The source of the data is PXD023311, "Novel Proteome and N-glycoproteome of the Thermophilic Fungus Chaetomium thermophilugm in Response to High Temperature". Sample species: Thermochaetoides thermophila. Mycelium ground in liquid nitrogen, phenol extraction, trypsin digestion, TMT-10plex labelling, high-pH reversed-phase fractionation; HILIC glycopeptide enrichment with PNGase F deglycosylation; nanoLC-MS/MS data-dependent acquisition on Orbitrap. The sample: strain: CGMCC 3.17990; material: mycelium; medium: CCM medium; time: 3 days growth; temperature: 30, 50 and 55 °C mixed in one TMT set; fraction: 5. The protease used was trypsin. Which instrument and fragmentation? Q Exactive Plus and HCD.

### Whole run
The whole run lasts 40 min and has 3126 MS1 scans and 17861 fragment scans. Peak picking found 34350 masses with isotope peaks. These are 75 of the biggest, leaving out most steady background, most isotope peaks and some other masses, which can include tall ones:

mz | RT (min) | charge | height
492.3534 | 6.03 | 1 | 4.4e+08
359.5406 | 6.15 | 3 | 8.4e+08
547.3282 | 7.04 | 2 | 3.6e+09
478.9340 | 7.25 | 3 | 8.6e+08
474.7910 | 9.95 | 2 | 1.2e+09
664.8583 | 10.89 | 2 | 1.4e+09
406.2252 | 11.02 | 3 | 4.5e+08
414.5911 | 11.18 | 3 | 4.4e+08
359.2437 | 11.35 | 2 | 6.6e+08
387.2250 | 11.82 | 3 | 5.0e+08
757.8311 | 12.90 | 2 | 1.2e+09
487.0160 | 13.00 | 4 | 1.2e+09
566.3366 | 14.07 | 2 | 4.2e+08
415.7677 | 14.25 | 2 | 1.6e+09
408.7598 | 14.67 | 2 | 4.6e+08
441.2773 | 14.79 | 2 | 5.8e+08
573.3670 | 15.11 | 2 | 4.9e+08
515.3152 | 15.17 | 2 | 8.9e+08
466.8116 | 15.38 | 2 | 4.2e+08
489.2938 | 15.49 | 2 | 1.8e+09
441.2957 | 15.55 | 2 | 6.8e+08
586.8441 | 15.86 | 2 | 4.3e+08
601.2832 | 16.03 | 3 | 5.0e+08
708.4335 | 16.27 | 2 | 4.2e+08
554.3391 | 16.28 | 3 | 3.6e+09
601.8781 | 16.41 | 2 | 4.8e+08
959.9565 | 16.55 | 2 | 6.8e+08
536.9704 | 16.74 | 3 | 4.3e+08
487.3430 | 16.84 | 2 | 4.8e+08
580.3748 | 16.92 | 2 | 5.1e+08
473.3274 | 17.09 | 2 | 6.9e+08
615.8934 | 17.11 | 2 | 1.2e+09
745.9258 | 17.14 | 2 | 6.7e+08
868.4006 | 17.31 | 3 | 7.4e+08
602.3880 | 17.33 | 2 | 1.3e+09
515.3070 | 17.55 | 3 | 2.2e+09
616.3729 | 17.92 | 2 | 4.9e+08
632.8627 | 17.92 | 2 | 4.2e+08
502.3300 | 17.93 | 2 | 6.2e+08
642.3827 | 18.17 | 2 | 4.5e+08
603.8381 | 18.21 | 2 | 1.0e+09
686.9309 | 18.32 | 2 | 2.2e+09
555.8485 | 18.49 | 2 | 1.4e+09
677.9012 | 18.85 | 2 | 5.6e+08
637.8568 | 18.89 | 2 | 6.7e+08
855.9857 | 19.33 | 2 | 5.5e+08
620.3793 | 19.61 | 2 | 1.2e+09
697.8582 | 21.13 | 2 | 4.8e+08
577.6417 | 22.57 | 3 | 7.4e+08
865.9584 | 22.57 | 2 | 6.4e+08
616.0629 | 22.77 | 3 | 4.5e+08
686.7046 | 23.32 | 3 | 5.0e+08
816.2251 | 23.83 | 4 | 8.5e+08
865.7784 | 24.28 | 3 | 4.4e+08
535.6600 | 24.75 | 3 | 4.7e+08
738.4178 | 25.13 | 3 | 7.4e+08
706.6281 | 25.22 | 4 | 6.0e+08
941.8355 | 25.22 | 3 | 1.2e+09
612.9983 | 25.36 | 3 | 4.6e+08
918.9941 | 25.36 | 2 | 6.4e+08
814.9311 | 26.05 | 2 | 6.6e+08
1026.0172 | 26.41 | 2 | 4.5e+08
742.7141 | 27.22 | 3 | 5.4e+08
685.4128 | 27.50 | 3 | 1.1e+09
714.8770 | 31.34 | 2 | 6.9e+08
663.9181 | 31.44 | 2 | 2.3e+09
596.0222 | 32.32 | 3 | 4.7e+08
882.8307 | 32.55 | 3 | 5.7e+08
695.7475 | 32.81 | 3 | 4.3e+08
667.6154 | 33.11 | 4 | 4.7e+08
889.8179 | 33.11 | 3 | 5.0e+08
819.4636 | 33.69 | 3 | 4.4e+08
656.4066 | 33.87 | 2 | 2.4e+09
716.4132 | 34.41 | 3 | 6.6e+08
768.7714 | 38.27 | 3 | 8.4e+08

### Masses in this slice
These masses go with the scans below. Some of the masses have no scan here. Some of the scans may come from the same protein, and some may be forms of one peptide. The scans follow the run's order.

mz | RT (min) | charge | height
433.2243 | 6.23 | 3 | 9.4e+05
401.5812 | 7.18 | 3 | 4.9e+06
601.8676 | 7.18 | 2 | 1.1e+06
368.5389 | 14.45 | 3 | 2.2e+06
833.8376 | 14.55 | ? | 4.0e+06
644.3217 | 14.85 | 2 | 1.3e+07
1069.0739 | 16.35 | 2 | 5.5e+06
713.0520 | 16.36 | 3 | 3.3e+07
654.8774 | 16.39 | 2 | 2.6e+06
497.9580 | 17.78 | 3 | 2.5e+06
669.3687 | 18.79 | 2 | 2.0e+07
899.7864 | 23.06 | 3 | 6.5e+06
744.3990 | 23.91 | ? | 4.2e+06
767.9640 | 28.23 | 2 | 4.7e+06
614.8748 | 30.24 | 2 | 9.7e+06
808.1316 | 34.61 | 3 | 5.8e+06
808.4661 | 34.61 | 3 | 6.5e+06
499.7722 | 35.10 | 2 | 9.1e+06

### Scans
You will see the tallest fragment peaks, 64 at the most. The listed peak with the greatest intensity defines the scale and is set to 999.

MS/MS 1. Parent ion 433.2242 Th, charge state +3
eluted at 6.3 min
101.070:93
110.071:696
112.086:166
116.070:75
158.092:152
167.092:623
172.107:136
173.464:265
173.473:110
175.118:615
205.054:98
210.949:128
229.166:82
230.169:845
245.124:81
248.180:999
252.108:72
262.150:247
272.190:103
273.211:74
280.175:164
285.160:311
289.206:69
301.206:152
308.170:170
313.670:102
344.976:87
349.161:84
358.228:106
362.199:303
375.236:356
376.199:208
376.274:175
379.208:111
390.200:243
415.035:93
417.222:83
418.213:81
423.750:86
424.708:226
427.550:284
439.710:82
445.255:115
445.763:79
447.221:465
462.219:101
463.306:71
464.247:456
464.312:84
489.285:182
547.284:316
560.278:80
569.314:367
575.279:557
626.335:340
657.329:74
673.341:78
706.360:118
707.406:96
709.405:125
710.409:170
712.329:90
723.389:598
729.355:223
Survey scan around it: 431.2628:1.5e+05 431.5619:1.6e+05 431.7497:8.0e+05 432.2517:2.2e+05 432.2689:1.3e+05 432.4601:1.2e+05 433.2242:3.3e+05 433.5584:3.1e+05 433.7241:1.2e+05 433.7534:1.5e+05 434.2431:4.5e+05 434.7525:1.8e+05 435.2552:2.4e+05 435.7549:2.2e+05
Rank 1: (tmt)-C(cam)GQPGH(cam)ISR (0.90)
Interpreted peaks: 101.070 -> immonium Q; 110.071 -> immonium H; 112.086 -> immonium R-NH3; 158.092 -> y_1-NH3; 175.118 -> y_1; 230.169 -> tag ion; 245.124 -> y_2-NH3; 252.108 -> internal GH(cam); 262.150 -> y_2; 280.175 -> internal H(cam)I-CO; 285.160 -> y_4++; 308.170 -> internal H(cam)I; 313.670 -> y_5++; 349.161 -> internal PGH(cam); 362.199 -> y_6++; 375.236 -> y_3; 390.200 -> b_1; 417.222 -> y_7-H2O++; 427.550 -> p-NH3+++; 447.221 -> b_2; 462.219 -> b_6++; 547.284 -> a_3; 569.314 -> y_4; 575.279 -> b_3; 626.335 -> y_5; 706.360 -> y_6-NH3; 712.329 -> b_5-NH3; 723.389 -> y_6; 729.355 -> b_5

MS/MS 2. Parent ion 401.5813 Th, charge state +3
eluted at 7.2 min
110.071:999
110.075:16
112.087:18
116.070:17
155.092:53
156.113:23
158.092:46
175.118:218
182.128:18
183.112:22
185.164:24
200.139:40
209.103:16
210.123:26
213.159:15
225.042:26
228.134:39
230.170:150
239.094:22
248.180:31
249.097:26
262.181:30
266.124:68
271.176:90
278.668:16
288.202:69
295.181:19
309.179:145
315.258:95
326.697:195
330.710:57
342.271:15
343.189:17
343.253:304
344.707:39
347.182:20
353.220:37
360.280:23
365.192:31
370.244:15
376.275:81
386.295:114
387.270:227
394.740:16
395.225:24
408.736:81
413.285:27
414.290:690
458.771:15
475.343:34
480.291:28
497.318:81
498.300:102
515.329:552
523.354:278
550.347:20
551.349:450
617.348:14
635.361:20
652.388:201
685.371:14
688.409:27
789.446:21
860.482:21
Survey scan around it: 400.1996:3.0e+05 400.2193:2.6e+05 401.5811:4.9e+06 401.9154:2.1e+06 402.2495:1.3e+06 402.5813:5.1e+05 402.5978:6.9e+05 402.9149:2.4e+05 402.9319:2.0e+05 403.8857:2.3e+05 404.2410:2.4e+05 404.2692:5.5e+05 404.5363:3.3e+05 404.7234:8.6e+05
Rank 1: (tmt)-LAHHQVIR (0.99)
Interpreted peaks: 110.071 -> immonium H; 112.087 -> immonium R-NH3; 158.092 -> y_1-NH3; 175.118 -> y_1; 185.164 -> internal VI-CO; 200.139 -> internal QV-CO; 209.103 -> internal AH; 213.159 -> internal VI; 228.134 -> internal QV; 230.170 -> tag ion; 266.124 -> internal HQ; 271.176 -> y_2-NH3; 288.202 -> y_2; 315.258 -> a_1; 326.697 -> y_5++; 343.253 -> b_1; 344.707 -> b_4++; 365.192 -> internal HQV; 370.244 -> y_3-NH3; 386.295 -> a_2; 387.270 -> y_3; 395.225 -> y_6++; 408.736 -> b_5++; 414.290 -> b_2; 497.318 -> y_4-H2O; 498.300 -> y_4-NH3; 515.329 -> y_4; 523.354 -> a_3; 551.349 -> b_3; 635.361 -> y_5-NH3; 652.388 -> y_5; 688.409 -> b_4; 789.446 -> y_6; 860.482 -> y_7

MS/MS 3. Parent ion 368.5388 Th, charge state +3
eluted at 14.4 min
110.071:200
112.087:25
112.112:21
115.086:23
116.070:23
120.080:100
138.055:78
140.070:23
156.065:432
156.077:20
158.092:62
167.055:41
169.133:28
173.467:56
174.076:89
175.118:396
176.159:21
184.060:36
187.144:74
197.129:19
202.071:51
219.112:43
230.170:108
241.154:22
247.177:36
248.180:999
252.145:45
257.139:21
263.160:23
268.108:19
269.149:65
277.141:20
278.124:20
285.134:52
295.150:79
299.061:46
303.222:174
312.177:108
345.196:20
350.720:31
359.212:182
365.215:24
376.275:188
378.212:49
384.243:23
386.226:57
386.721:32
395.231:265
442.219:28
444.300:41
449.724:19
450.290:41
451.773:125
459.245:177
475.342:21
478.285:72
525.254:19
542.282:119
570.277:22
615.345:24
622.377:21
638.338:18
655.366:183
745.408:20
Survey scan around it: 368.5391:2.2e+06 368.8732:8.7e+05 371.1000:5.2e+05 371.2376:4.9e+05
Rank 1: no confident match

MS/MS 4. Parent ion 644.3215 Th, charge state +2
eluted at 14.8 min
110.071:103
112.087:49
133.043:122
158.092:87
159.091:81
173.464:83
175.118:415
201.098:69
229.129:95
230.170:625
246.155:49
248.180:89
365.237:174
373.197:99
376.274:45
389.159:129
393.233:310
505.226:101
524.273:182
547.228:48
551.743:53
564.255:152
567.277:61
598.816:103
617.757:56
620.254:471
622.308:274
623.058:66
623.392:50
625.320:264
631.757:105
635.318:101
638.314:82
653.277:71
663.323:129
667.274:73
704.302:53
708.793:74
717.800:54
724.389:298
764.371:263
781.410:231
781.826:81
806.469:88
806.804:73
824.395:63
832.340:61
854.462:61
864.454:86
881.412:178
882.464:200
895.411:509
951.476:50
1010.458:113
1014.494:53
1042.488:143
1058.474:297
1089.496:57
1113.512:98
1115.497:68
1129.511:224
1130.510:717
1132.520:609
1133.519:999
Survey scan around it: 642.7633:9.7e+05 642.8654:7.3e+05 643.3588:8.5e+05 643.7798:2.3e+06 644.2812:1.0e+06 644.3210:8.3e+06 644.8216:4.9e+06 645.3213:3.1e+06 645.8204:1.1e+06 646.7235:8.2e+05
Rank 1: (tmt)-YMTVGTC(cam)AR (0.99)
Interpreted peaks: 112.087 -> immonium R-NH3; 133.043 -> immonium C(cam); 158.092 -> y_1-NH3; 175.118 -> y_1; 229.129 -> y_2-NH3; 230.170 -> tag ion; 246.155 -> y_2; 365.237 -> a_1; 389.159 -> y_3-NH3; 393.233 -> b_1; 524.273 -> b_2; 547.228 -> y_5-NH3; 564.255 -> y_5; 625.320 -> b_3; 635.318 -> p-H2O++; 663.323 -> y_6; 724.389 -> b_4; 764.371 -> y_7; 781.410 -> b_5; 854.462 -> a_6; 864.454 -> b_6-H2O; 882.464 -> b_6; 895.411 -> y_8; 1014.494 -> a_7; 1042.488 -> b_7

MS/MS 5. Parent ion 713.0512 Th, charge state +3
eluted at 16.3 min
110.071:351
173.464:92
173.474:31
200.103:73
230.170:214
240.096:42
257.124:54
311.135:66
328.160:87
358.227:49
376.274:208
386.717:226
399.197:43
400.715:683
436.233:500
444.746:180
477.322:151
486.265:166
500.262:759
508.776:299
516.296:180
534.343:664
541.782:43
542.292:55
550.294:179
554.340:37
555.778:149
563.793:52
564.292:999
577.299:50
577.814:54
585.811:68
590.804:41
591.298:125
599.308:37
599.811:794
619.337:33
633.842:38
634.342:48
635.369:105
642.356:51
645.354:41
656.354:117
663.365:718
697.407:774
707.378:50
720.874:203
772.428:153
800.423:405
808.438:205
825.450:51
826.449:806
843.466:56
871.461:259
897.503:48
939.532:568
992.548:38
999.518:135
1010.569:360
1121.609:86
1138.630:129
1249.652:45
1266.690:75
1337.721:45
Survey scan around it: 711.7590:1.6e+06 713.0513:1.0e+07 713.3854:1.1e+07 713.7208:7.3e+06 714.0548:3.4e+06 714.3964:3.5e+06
Rank 1: (tmt)-QGTFHAQQAIEYGTK(tmt) (0.99)
Interpreted peaks: 110.071 -> immonium H; 200.103 -> internal AQ; 230.170 -> tag ion; 257.124 -> internal QQ; 328.160 -> internal AQQ; 358.227 -> b_1; 376.274 -> y_1; 399.197 -> internal AQQA; 400.715 -> b_5++; 436.233 -> b_6++; 477.322 -> y_2; 500.262 -> b_7++; 516.296 -> b_3; 534.343 -> y_3; 555.778 -> b_8-NH3++; 564.292 -> b_8++; 590.804 -> b_9-H2O++; 591.298 -> b_9-NH3++; 599.811 -> b_9++; 633.842 -> y_9++; 634.342 -> y_9++ isotope; 635.369 -> a_4; 645.354 -> b_4-H2O; 656.354 -> b_10++; 663.365 -> b_4; 697.407 -> y_4; 707.378 -> p-NH3+++; 720.874 -> b_11++; 772.428 -> a_5; 800.423 -> b_5; 808.438 -> y_5-H2O; 826.449 -> y_5; 843.466 -> a_6; 871.461 -> b_6; 939.532 -> y_6; 999.518 -> b_7; 1010.569 -> y_7; 1121.609 -> y_8-NH3; 1138.630 -> y_8; 1249.652 -> y_9-NH3; 1266.690 -> y_9; 1337.721 -> y_10

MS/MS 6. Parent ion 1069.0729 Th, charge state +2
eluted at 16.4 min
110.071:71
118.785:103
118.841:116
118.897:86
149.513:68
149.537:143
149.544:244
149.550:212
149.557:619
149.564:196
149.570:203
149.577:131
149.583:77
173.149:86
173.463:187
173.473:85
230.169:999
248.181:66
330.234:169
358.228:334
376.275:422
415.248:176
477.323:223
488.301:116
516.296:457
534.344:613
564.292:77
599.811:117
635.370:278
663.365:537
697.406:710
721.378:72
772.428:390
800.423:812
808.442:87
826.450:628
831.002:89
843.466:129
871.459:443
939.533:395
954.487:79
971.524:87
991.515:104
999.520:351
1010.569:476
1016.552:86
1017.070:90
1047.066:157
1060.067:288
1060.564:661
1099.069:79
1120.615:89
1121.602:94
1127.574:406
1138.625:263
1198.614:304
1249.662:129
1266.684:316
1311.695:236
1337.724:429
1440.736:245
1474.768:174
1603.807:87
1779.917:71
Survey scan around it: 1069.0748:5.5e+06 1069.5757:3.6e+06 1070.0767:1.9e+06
The same neutral mass as scan 5, at another charge and at about the same time. Recurring here: scan 5's y_3, y_4, y_5, y_6, y_7, y_8, y_9 and y_10.
Rank 1: (tmt)-QGTFHAQQAIEYGTK(tmt) (0.99)
Interpreted peaks: 110.071 -> immonium H; 230.169 -> tag ion; 330.234 -> a_1; 358.228 -> b_1; 376.275 -> y_1; 415.248 -> b_2; 477.323 -> y_2; 488.301 -> a_3; 516.296 -> b_3; 534.344 -> y_3; 564.292 -> b_8++; 599.811 -> b_9++; 635.370 -> a_4; 663.365 -> b_4; 697.406 -> y_4; 772.428 -> a_5; 800.423 -> b_5; 808.442 -> y_5-H2O; 826.450 -> y_5; 843.466 -> a_6; 871.459 -> b_6; 939.533 -> y_6; 971.524 -> a_7; 999.520 -> b_7; 1010.569 -> y_7; 1060.067 -> p-H2O++; 1060.564 -> p-NH3++; 1120.615 -> y_8-H2O; 1121.602 -> y_8-NH3; 1127.574 -> b_8; 1138.625 -> y_8; 1198.614 -> b_9; 1249.662 -> y_9-NH3; 1266.684 -> y_9; 1311.695 -> b_10; 1337.724 -> y_10; 1440.736 -> b_11; 1474.768 -> y_11; 1603.807 -> b_12; 1779.917 -> y_14

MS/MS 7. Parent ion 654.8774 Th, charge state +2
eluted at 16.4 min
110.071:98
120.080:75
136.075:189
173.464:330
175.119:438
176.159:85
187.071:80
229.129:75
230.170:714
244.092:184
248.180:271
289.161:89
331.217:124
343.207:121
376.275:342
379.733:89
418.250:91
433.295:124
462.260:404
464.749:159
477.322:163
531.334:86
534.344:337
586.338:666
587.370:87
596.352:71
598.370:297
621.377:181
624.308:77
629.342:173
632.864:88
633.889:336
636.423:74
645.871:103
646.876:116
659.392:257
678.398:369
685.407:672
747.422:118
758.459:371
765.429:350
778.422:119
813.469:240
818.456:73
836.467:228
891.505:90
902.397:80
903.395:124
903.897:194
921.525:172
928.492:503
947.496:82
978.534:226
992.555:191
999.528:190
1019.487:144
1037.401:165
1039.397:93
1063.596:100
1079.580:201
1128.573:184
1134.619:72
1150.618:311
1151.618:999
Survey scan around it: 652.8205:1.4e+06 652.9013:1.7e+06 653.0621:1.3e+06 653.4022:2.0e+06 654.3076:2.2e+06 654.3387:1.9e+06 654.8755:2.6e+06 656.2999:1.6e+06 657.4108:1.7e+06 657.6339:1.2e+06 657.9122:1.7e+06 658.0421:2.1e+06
Rank 1: (tmt)-TSIQVYAAAR (0.99)
Interpreted peaks: 136.075 -> immonium Y; 175.119 -> y_1; 229.129 -> y_2-NH3; 230.170 -> tag ion; 331.217 -> b_1; 418.250 -> b_2; 531.334 -> b_3; 645.871 -> p-H2O++; 659.392 -> b_4; 758.459 -> b_5; 778.422 -> y_7; 891.505 -> y_8; 921.525 -> b_6; 978.534 -> y_9; 992.555 -> b_7; 1063.596 -> b_8
Probably mixed in: (tmt)-LNEVQDAEASGSGTK(tmt)/3 at m/z 655.35, with 376.275 -> y_1; 477.322 -> y_2; 534.344 -> y_3; 586.338 -> b_3; 621.377 -> y_4; 678.398 -> y_5; 685.407 -> b_4; 765.429 -> y_6; 813.469 -> b_5; 836.467 -> y_7; 928.492 -> b_6; 999.528 -> b_7; 1128.573 -> b_8

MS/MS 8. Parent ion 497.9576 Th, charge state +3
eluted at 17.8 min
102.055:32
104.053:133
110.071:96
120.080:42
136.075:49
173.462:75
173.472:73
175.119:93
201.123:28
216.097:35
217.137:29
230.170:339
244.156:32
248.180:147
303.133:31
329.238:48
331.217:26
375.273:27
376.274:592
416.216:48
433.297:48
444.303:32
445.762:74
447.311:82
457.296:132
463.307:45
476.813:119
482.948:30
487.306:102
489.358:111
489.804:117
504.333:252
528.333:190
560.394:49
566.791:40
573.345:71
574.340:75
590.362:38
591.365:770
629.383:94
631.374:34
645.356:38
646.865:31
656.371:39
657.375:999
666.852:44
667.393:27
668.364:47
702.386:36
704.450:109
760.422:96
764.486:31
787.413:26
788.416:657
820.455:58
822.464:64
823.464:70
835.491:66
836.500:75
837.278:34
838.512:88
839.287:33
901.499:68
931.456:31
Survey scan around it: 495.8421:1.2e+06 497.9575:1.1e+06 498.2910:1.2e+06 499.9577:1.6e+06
Rank 1: (tmt)-VQAEMISQK(tmt) (0.99)
Interpreted peaks: 102.055 -> immonium E; 104.053 -> immonium M; 201.123 -> internal IS; 216.097 -> internal SQ; 230.170 -> tag ion; 244.156 -> y_2-NH3++; 329.238 -> b_1; 376.274 -> y_1; 457.296 -> b_2; 487.306 -> y_2-NH3; 504.333 -> y_2; 528.333 -> b_3; 574.340 -> y_3-NH3; 591.365 -> y_3; 629.383 -> a_4; 657.375 -> b_4; 704.450 -> y_4; 760.422 -> a_5; 788.416 -> b_5; 835.491 -> y_5; 901.499 -> b_6

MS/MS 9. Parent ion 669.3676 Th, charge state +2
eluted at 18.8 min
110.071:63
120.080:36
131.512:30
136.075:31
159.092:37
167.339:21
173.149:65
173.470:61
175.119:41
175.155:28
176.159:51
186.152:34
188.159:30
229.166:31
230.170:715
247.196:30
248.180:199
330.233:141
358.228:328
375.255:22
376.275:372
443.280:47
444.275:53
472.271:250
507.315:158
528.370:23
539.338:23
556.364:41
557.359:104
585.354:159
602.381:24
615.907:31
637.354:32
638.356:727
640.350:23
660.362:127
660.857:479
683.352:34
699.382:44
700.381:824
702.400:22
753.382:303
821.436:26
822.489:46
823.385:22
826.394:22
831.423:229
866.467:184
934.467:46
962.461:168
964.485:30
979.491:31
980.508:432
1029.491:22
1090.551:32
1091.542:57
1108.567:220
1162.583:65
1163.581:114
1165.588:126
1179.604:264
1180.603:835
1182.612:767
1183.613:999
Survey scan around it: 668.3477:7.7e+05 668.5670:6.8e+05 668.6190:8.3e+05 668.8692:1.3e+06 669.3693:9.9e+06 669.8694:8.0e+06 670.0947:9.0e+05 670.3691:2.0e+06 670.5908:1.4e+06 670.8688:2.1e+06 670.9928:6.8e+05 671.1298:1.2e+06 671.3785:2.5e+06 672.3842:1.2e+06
Rank 1: (tmt)-QNLDMMK(tmt) (0.99)
Interpreted peaks: 230.170 -> tag ion; 330.233 -> a_1; 358.228 -> b_1; 376.275 -> y_1; 444.275 -> a_2; 472.271 -> b_2; 507.315 -> y_2; 557.359 -> a_3; 585.354 -> b_3; 638.356 -> y_3; 660.362 -> p-H2O++; 660.857 -> p-NH3++; 683.352 -> b_4-NH3; 700.381 -> b_4; 753.382 -> y_4; 831.423 -> b_5; 866.467 -> y_5; 934.467 -> a_6; 962.461 -> b_6; 980.508 -> y_6

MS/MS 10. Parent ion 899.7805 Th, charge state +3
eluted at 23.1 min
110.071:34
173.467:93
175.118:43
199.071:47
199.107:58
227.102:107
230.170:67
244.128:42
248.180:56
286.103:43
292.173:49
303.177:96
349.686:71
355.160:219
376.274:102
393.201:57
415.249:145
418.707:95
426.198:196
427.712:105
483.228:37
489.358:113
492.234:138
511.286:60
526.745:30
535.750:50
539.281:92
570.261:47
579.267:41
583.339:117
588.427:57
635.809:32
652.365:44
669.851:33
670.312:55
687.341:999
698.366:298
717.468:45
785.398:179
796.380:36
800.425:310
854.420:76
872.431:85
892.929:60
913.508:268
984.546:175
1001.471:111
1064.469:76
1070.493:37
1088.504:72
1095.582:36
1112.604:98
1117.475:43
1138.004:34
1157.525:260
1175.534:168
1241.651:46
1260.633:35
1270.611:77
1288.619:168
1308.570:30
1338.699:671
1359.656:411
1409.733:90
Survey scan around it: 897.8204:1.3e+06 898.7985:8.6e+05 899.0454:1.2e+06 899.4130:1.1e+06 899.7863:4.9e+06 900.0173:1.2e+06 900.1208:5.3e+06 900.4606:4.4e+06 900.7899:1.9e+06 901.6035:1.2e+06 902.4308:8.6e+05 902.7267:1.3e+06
Rank 1: (tmt)-ANPADSSESSLAPEQALLPSAEQR (0.90)
Interpreted peaks: 175.118 -> y_1; 199.107 -> internal PE-CO; 227.102 -> internal PE; 230.170 -> tag ion; 303.177 -> y_2; 355.160 -> internal PEQ; 415.249 -> b_2; 426.198 -> internal APEQ; 539.281 -> internal PEQAL; 583.339 -> b_4; 652.365 -> internal PEQALL; 669.851 -> y_12++; 670.312 -> y_6-NH3; 687.341 -> y_6; 698.366 -> b_5; 785.398 -> b_6; 800.425 -> y_7; 854.420 -> b_7-H2O; 872.431 -> b_7; 913.508 -> y_8; 984.546 -> y_9; 1001.471 -> b_8; 1070.493 -> b_9-H2O; 1088.504 -> b_9; 1095.582 -> y_10-NH3; 1112.604 -> y_10; 1157.525 -> b_10-H2O; 1175.534 -> b_10; 1241.651 -> y_11; 1260.633 -> a_11; 1270.611 -> b_11-H2O; 1288.619 -> b_11; 1338.699 -> y_12; 1359.656 -> b_12; 1409.733 -> y_13

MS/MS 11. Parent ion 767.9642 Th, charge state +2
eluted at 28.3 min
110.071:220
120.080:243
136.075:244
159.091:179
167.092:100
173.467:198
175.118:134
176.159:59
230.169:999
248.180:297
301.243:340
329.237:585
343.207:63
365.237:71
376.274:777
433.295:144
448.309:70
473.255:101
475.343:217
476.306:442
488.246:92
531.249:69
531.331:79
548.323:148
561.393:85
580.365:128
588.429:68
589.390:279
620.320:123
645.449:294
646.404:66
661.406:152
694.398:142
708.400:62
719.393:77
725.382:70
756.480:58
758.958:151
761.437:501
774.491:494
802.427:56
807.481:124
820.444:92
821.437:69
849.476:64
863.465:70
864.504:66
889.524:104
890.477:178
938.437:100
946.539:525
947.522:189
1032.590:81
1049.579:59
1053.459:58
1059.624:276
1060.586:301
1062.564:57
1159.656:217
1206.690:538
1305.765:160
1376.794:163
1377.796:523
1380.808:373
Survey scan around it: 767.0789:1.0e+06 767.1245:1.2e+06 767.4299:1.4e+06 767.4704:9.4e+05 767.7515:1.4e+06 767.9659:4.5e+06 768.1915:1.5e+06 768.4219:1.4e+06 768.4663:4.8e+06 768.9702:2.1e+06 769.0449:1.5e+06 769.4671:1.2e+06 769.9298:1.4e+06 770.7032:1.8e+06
Rank 1: (tmt)-VFLGDEGLVK(tmt) (0.99)
Interpreted peaks: 120.080 -> immonium F; 230.169 -> tag ion; 301.243 -> a_1; 329.237 -> b_1; 376.274 -> y_1; 448.309 -> a_2; 475.343 -> y_2; 476.306 -> b_2; 561.393 -> a_3; 588.429 -> y_3; 589.390 -> b_3; 645.449 -> y_4; 756.480 -> y_5-H2O; 758.958 -> p-H2O++; 761.437 -> b_5; 774.491 -> y_5; 889.524 -> y_6; 890.477 -> b_6; 946.539 -> y_7; 1032.590 -> a_8; 1059.624 -> y_8; 1060.586 -> b_8; 1159.656 -> b_9; 1206.690 -> y_9

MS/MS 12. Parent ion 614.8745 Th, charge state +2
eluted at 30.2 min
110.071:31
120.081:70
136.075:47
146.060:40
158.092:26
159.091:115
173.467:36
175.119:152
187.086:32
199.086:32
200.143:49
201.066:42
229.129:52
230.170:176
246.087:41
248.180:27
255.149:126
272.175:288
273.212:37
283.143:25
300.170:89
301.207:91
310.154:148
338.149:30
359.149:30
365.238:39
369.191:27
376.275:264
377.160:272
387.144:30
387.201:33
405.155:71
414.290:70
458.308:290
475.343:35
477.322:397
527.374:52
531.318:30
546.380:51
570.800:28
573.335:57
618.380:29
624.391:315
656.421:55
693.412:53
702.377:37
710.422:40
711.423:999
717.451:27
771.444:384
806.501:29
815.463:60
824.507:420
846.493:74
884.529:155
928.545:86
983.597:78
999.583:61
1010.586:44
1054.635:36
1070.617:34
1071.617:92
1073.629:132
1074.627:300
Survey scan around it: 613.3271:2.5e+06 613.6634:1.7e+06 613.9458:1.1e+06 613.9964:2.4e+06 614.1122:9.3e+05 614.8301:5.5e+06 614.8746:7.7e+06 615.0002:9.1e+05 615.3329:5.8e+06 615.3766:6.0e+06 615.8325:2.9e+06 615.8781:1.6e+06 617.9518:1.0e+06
Rank 1: (tmt)-ALLEDLVAR (0.99)
Interpreted peaks: 158.092 -> y_1-NH3; 175.119 -> y_1; 229.129 -> y_2-NH3; 230.170 -> tag ion; 273.212 -> a_1; 301.207 -> b_1; 414.290 -> b_2; 458.308 -> y_4; 527.374 -> b_3; 573.335 -> y_5; 656.421 -> b_4; 702.377 -> y_6; 771.444 -> b_5; 815.463 -> y_7; 884.529 -> b_6; 928.545 -> y_8; 983.597 -> b_7; 1054.635 -> b_8

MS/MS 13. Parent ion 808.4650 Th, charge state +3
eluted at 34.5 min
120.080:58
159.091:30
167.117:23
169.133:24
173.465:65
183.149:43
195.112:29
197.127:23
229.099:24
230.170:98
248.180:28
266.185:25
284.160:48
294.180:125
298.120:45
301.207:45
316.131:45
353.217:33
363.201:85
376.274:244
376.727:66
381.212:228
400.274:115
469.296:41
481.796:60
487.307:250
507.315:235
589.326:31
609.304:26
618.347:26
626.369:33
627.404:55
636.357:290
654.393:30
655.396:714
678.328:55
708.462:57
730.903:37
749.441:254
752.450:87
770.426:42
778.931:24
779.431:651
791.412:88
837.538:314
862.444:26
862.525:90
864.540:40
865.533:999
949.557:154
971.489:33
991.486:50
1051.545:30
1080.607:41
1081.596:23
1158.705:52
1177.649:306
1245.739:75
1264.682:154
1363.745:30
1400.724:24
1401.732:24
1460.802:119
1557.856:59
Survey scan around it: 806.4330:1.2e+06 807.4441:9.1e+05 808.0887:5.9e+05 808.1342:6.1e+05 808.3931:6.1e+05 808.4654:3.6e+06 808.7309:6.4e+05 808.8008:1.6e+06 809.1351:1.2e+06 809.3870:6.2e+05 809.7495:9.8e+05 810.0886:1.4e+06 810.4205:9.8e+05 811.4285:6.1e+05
Rank 1: (tmt)-AVSPAPLPPVSPMSLLEMK(tmt) as its M+1 isotope (0.99)
Interpreted peaks: 167.117 -> internal PP-CO; 169.133 -> internal PV-CO; 195.112 -> internal PP; 197.127 -> internal PV; 229.099 -> internal PM; 230.170 -> tag ion; 284.160 -> internal VSP; 294.180 -> internal PPV; 298.120 -> internal SPM-H2O; 301.207 -> b_1; 316.131 -> internal SPM; 376.274 -> y_1; 381.212 -> internal PPVS; 400.274 -> b_2; 469.296 -> b_3-H2O; 487.307 -> b_3; 507.315 -> y_2; 589.326 -> y_8++; 609.304 -> internal PPVSPM; 618.347 -> y_3-H2O; 627.404 -> a_5; 636.357 -> y_3; 655.396 -> b_5; 730.903 -> y_11++; 749.441 -> y_4; 752.450 -> b_6; 770.426 -> y_12-H2O++; 779.431 -> y_12++; 837.538 -> a_7; 862.525 -> y_5; 865.533 -> b_7; 949.557 -> y_6; 1158.705 -> b_10; 1177.649 -> y_8; 1245.739 -> b_11; 1264.682 -> y_9; 1363.745 -> y_10; 1460.802 -> y_11; 1557.856 -> y_12

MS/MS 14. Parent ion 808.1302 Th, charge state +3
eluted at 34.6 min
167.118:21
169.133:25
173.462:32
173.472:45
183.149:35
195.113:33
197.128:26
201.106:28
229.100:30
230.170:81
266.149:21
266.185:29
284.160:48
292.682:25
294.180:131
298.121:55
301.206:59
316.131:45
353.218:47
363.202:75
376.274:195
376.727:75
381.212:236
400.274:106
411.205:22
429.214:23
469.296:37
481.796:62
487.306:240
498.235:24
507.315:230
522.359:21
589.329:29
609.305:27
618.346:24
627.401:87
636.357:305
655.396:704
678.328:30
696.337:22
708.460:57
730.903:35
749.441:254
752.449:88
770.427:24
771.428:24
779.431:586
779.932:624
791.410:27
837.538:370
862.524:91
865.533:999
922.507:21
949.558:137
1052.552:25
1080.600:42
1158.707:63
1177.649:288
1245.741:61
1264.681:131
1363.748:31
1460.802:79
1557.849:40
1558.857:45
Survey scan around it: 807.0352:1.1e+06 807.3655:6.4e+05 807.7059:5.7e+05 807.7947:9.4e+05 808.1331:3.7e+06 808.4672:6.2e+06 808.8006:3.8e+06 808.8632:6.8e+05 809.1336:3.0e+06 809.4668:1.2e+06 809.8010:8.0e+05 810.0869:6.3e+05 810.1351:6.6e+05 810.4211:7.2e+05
Rank 1: (tmt)-AVSPAPLPPVSPMSLLEMK(tmt) (0.99)
Interpreted peaks: 167.118 -> internal PP-CO; 169.133 -> internal PV-CO; 195.113 -> internal PP; 197.128 -> internal PV; 201.106 -> internal PM-CO; 229.100 -> internal PM; 230.170 -> tag ion; 266.149 -> internal PAP; 284.160 -> internal VSP; 294.180 -> internal PPV; 298.121 -> internal SPM-H2O; 301.206 -> b_1; 316.131 -> internal SPM; 376.274 -> y_1; 381.212 -> internal PPVS; 400.274 -> b_2; 429.214 -> internal PMSL; 469.296 -> b_3-H2O; 487.306 -> b_3; 507.315 -> y_2; 589.329 -> y_8++; 609.305 -> internal PPVSPM; 618.346 -> y_3-H2O; 627.401 -> a_5; 636.357 -> y_3; 655.396 -> b_5; 730.903 -> y_11++; 749.441 -> y_4; 752.449 -> b_6; 770.427 -> y_12-H2O++; 779.431 -> y_12++; 779.932 -> y_12++ isotope; 837.538 -> a_7; 862.524 -> y_5; 865.533 -> b_7; 949.558 -> y_6; 1080.600 -> y_7; 1158.707 -> b_10; 1177.649 -> y_8; 1245.741 -> b_11; 1264.681 -> y_9; 1363.748 -> y_10; 1460.802 -> y_11; 1557.849 -> y_12; 1558.857 -> y_12 isotope

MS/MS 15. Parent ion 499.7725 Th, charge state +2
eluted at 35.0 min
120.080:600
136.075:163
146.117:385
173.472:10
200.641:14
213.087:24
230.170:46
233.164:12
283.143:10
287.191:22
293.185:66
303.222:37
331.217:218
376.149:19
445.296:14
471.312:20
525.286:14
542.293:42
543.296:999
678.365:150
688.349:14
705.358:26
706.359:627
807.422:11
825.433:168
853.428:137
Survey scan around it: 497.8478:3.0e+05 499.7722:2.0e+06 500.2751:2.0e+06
Rank 1: none found

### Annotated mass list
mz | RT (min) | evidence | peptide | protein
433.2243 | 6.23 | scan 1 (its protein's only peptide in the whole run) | (tmt)-C(cam)GQPGH(cam)ISR | DNA-binding protein hexbp-like protein (G0SEG0) (rests on one peptide)
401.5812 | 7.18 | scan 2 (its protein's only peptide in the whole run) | (tmt)-LAHHQVIR | C2H2-type domain-containing protein (G0SBK5) (rests on one peptide)
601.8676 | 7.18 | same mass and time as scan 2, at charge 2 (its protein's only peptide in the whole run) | (tmt)-LAHHQVIR | C2H2-type domain-containing protein (G0SBK5) (rests on one peptide)
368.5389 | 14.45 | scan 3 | not assigned | -
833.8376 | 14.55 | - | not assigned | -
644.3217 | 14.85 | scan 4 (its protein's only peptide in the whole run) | (tmt)-YMTVGTC(cam)AR | Diphthine methyl ester synthase (G0S6Q9) (rests on one peptide)
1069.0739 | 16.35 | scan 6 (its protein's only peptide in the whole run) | (tmt)-QGTFHAQQAIEYGTK(tmt) | Succinate--CoA ligase [ADP-forming] subunit alpha, mitochondrial (G0SH58) (rests on one peptide)
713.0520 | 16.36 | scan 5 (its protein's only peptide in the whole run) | (tmt)-QGTFHAQQAIEYGTK(tmt) | Succinate--CoA ligase [ADP-forming] subunit alpha, mitochondrial (G0SH58) (rests on one peptide)
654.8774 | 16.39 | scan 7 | (tmt)-TSIQVYAAAR | BTB domain-containing protein (G0SD17)
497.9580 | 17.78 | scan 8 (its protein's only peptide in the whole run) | (tmt)-VQAEMISQK(tmt) | Putative cytochrome c oxidase assembly protein (G0SAP7) (rests on one peptide)
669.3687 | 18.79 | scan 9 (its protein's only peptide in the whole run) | (tmt)-QNLDMMK(tmt) | Complex 1 LYR protein domain-containing protein (G0S144) (rests on one peptide)
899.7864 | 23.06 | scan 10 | (tmt)-ANPADSSESSLAPEQALLPSAEQR | BTB domain-containing protein (G0SD17)
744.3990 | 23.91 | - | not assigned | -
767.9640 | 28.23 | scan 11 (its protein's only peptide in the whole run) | (tmt)-VFLGDEGLVK(tmt) | THIF-type NAD/FAD binding fold domain-containing protein (G0S1U3) (rests on one peptide)
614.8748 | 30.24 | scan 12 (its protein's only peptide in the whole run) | (tmt)-ALLEDLVAR | Dl-glycerol-3-phosphatase-like protein (G0SEW4) (rests on one peptide)
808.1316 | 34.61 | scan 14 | (tmt)-AVSPAPLPPVSPMSLLEMK(tmt) | BTB domain-containing protein (G0SD17)
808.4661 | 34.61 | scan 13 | (tmt)-AVSPAPLPPVSPMSLLEMK(tmt) as its M+1 isotope | BTB domain-containing protein (G0SD17)
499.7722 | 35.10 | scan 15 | not assigned | -

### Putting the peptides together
- Scans 7, 10, 13 and 14: 3 peptides of BTB domain-containing protein (CTHT_0050450, G0SD17, Chaetomium thermophilum). These scans cover residues 399-408, 538-556 and 633-656 of its 1169 residues.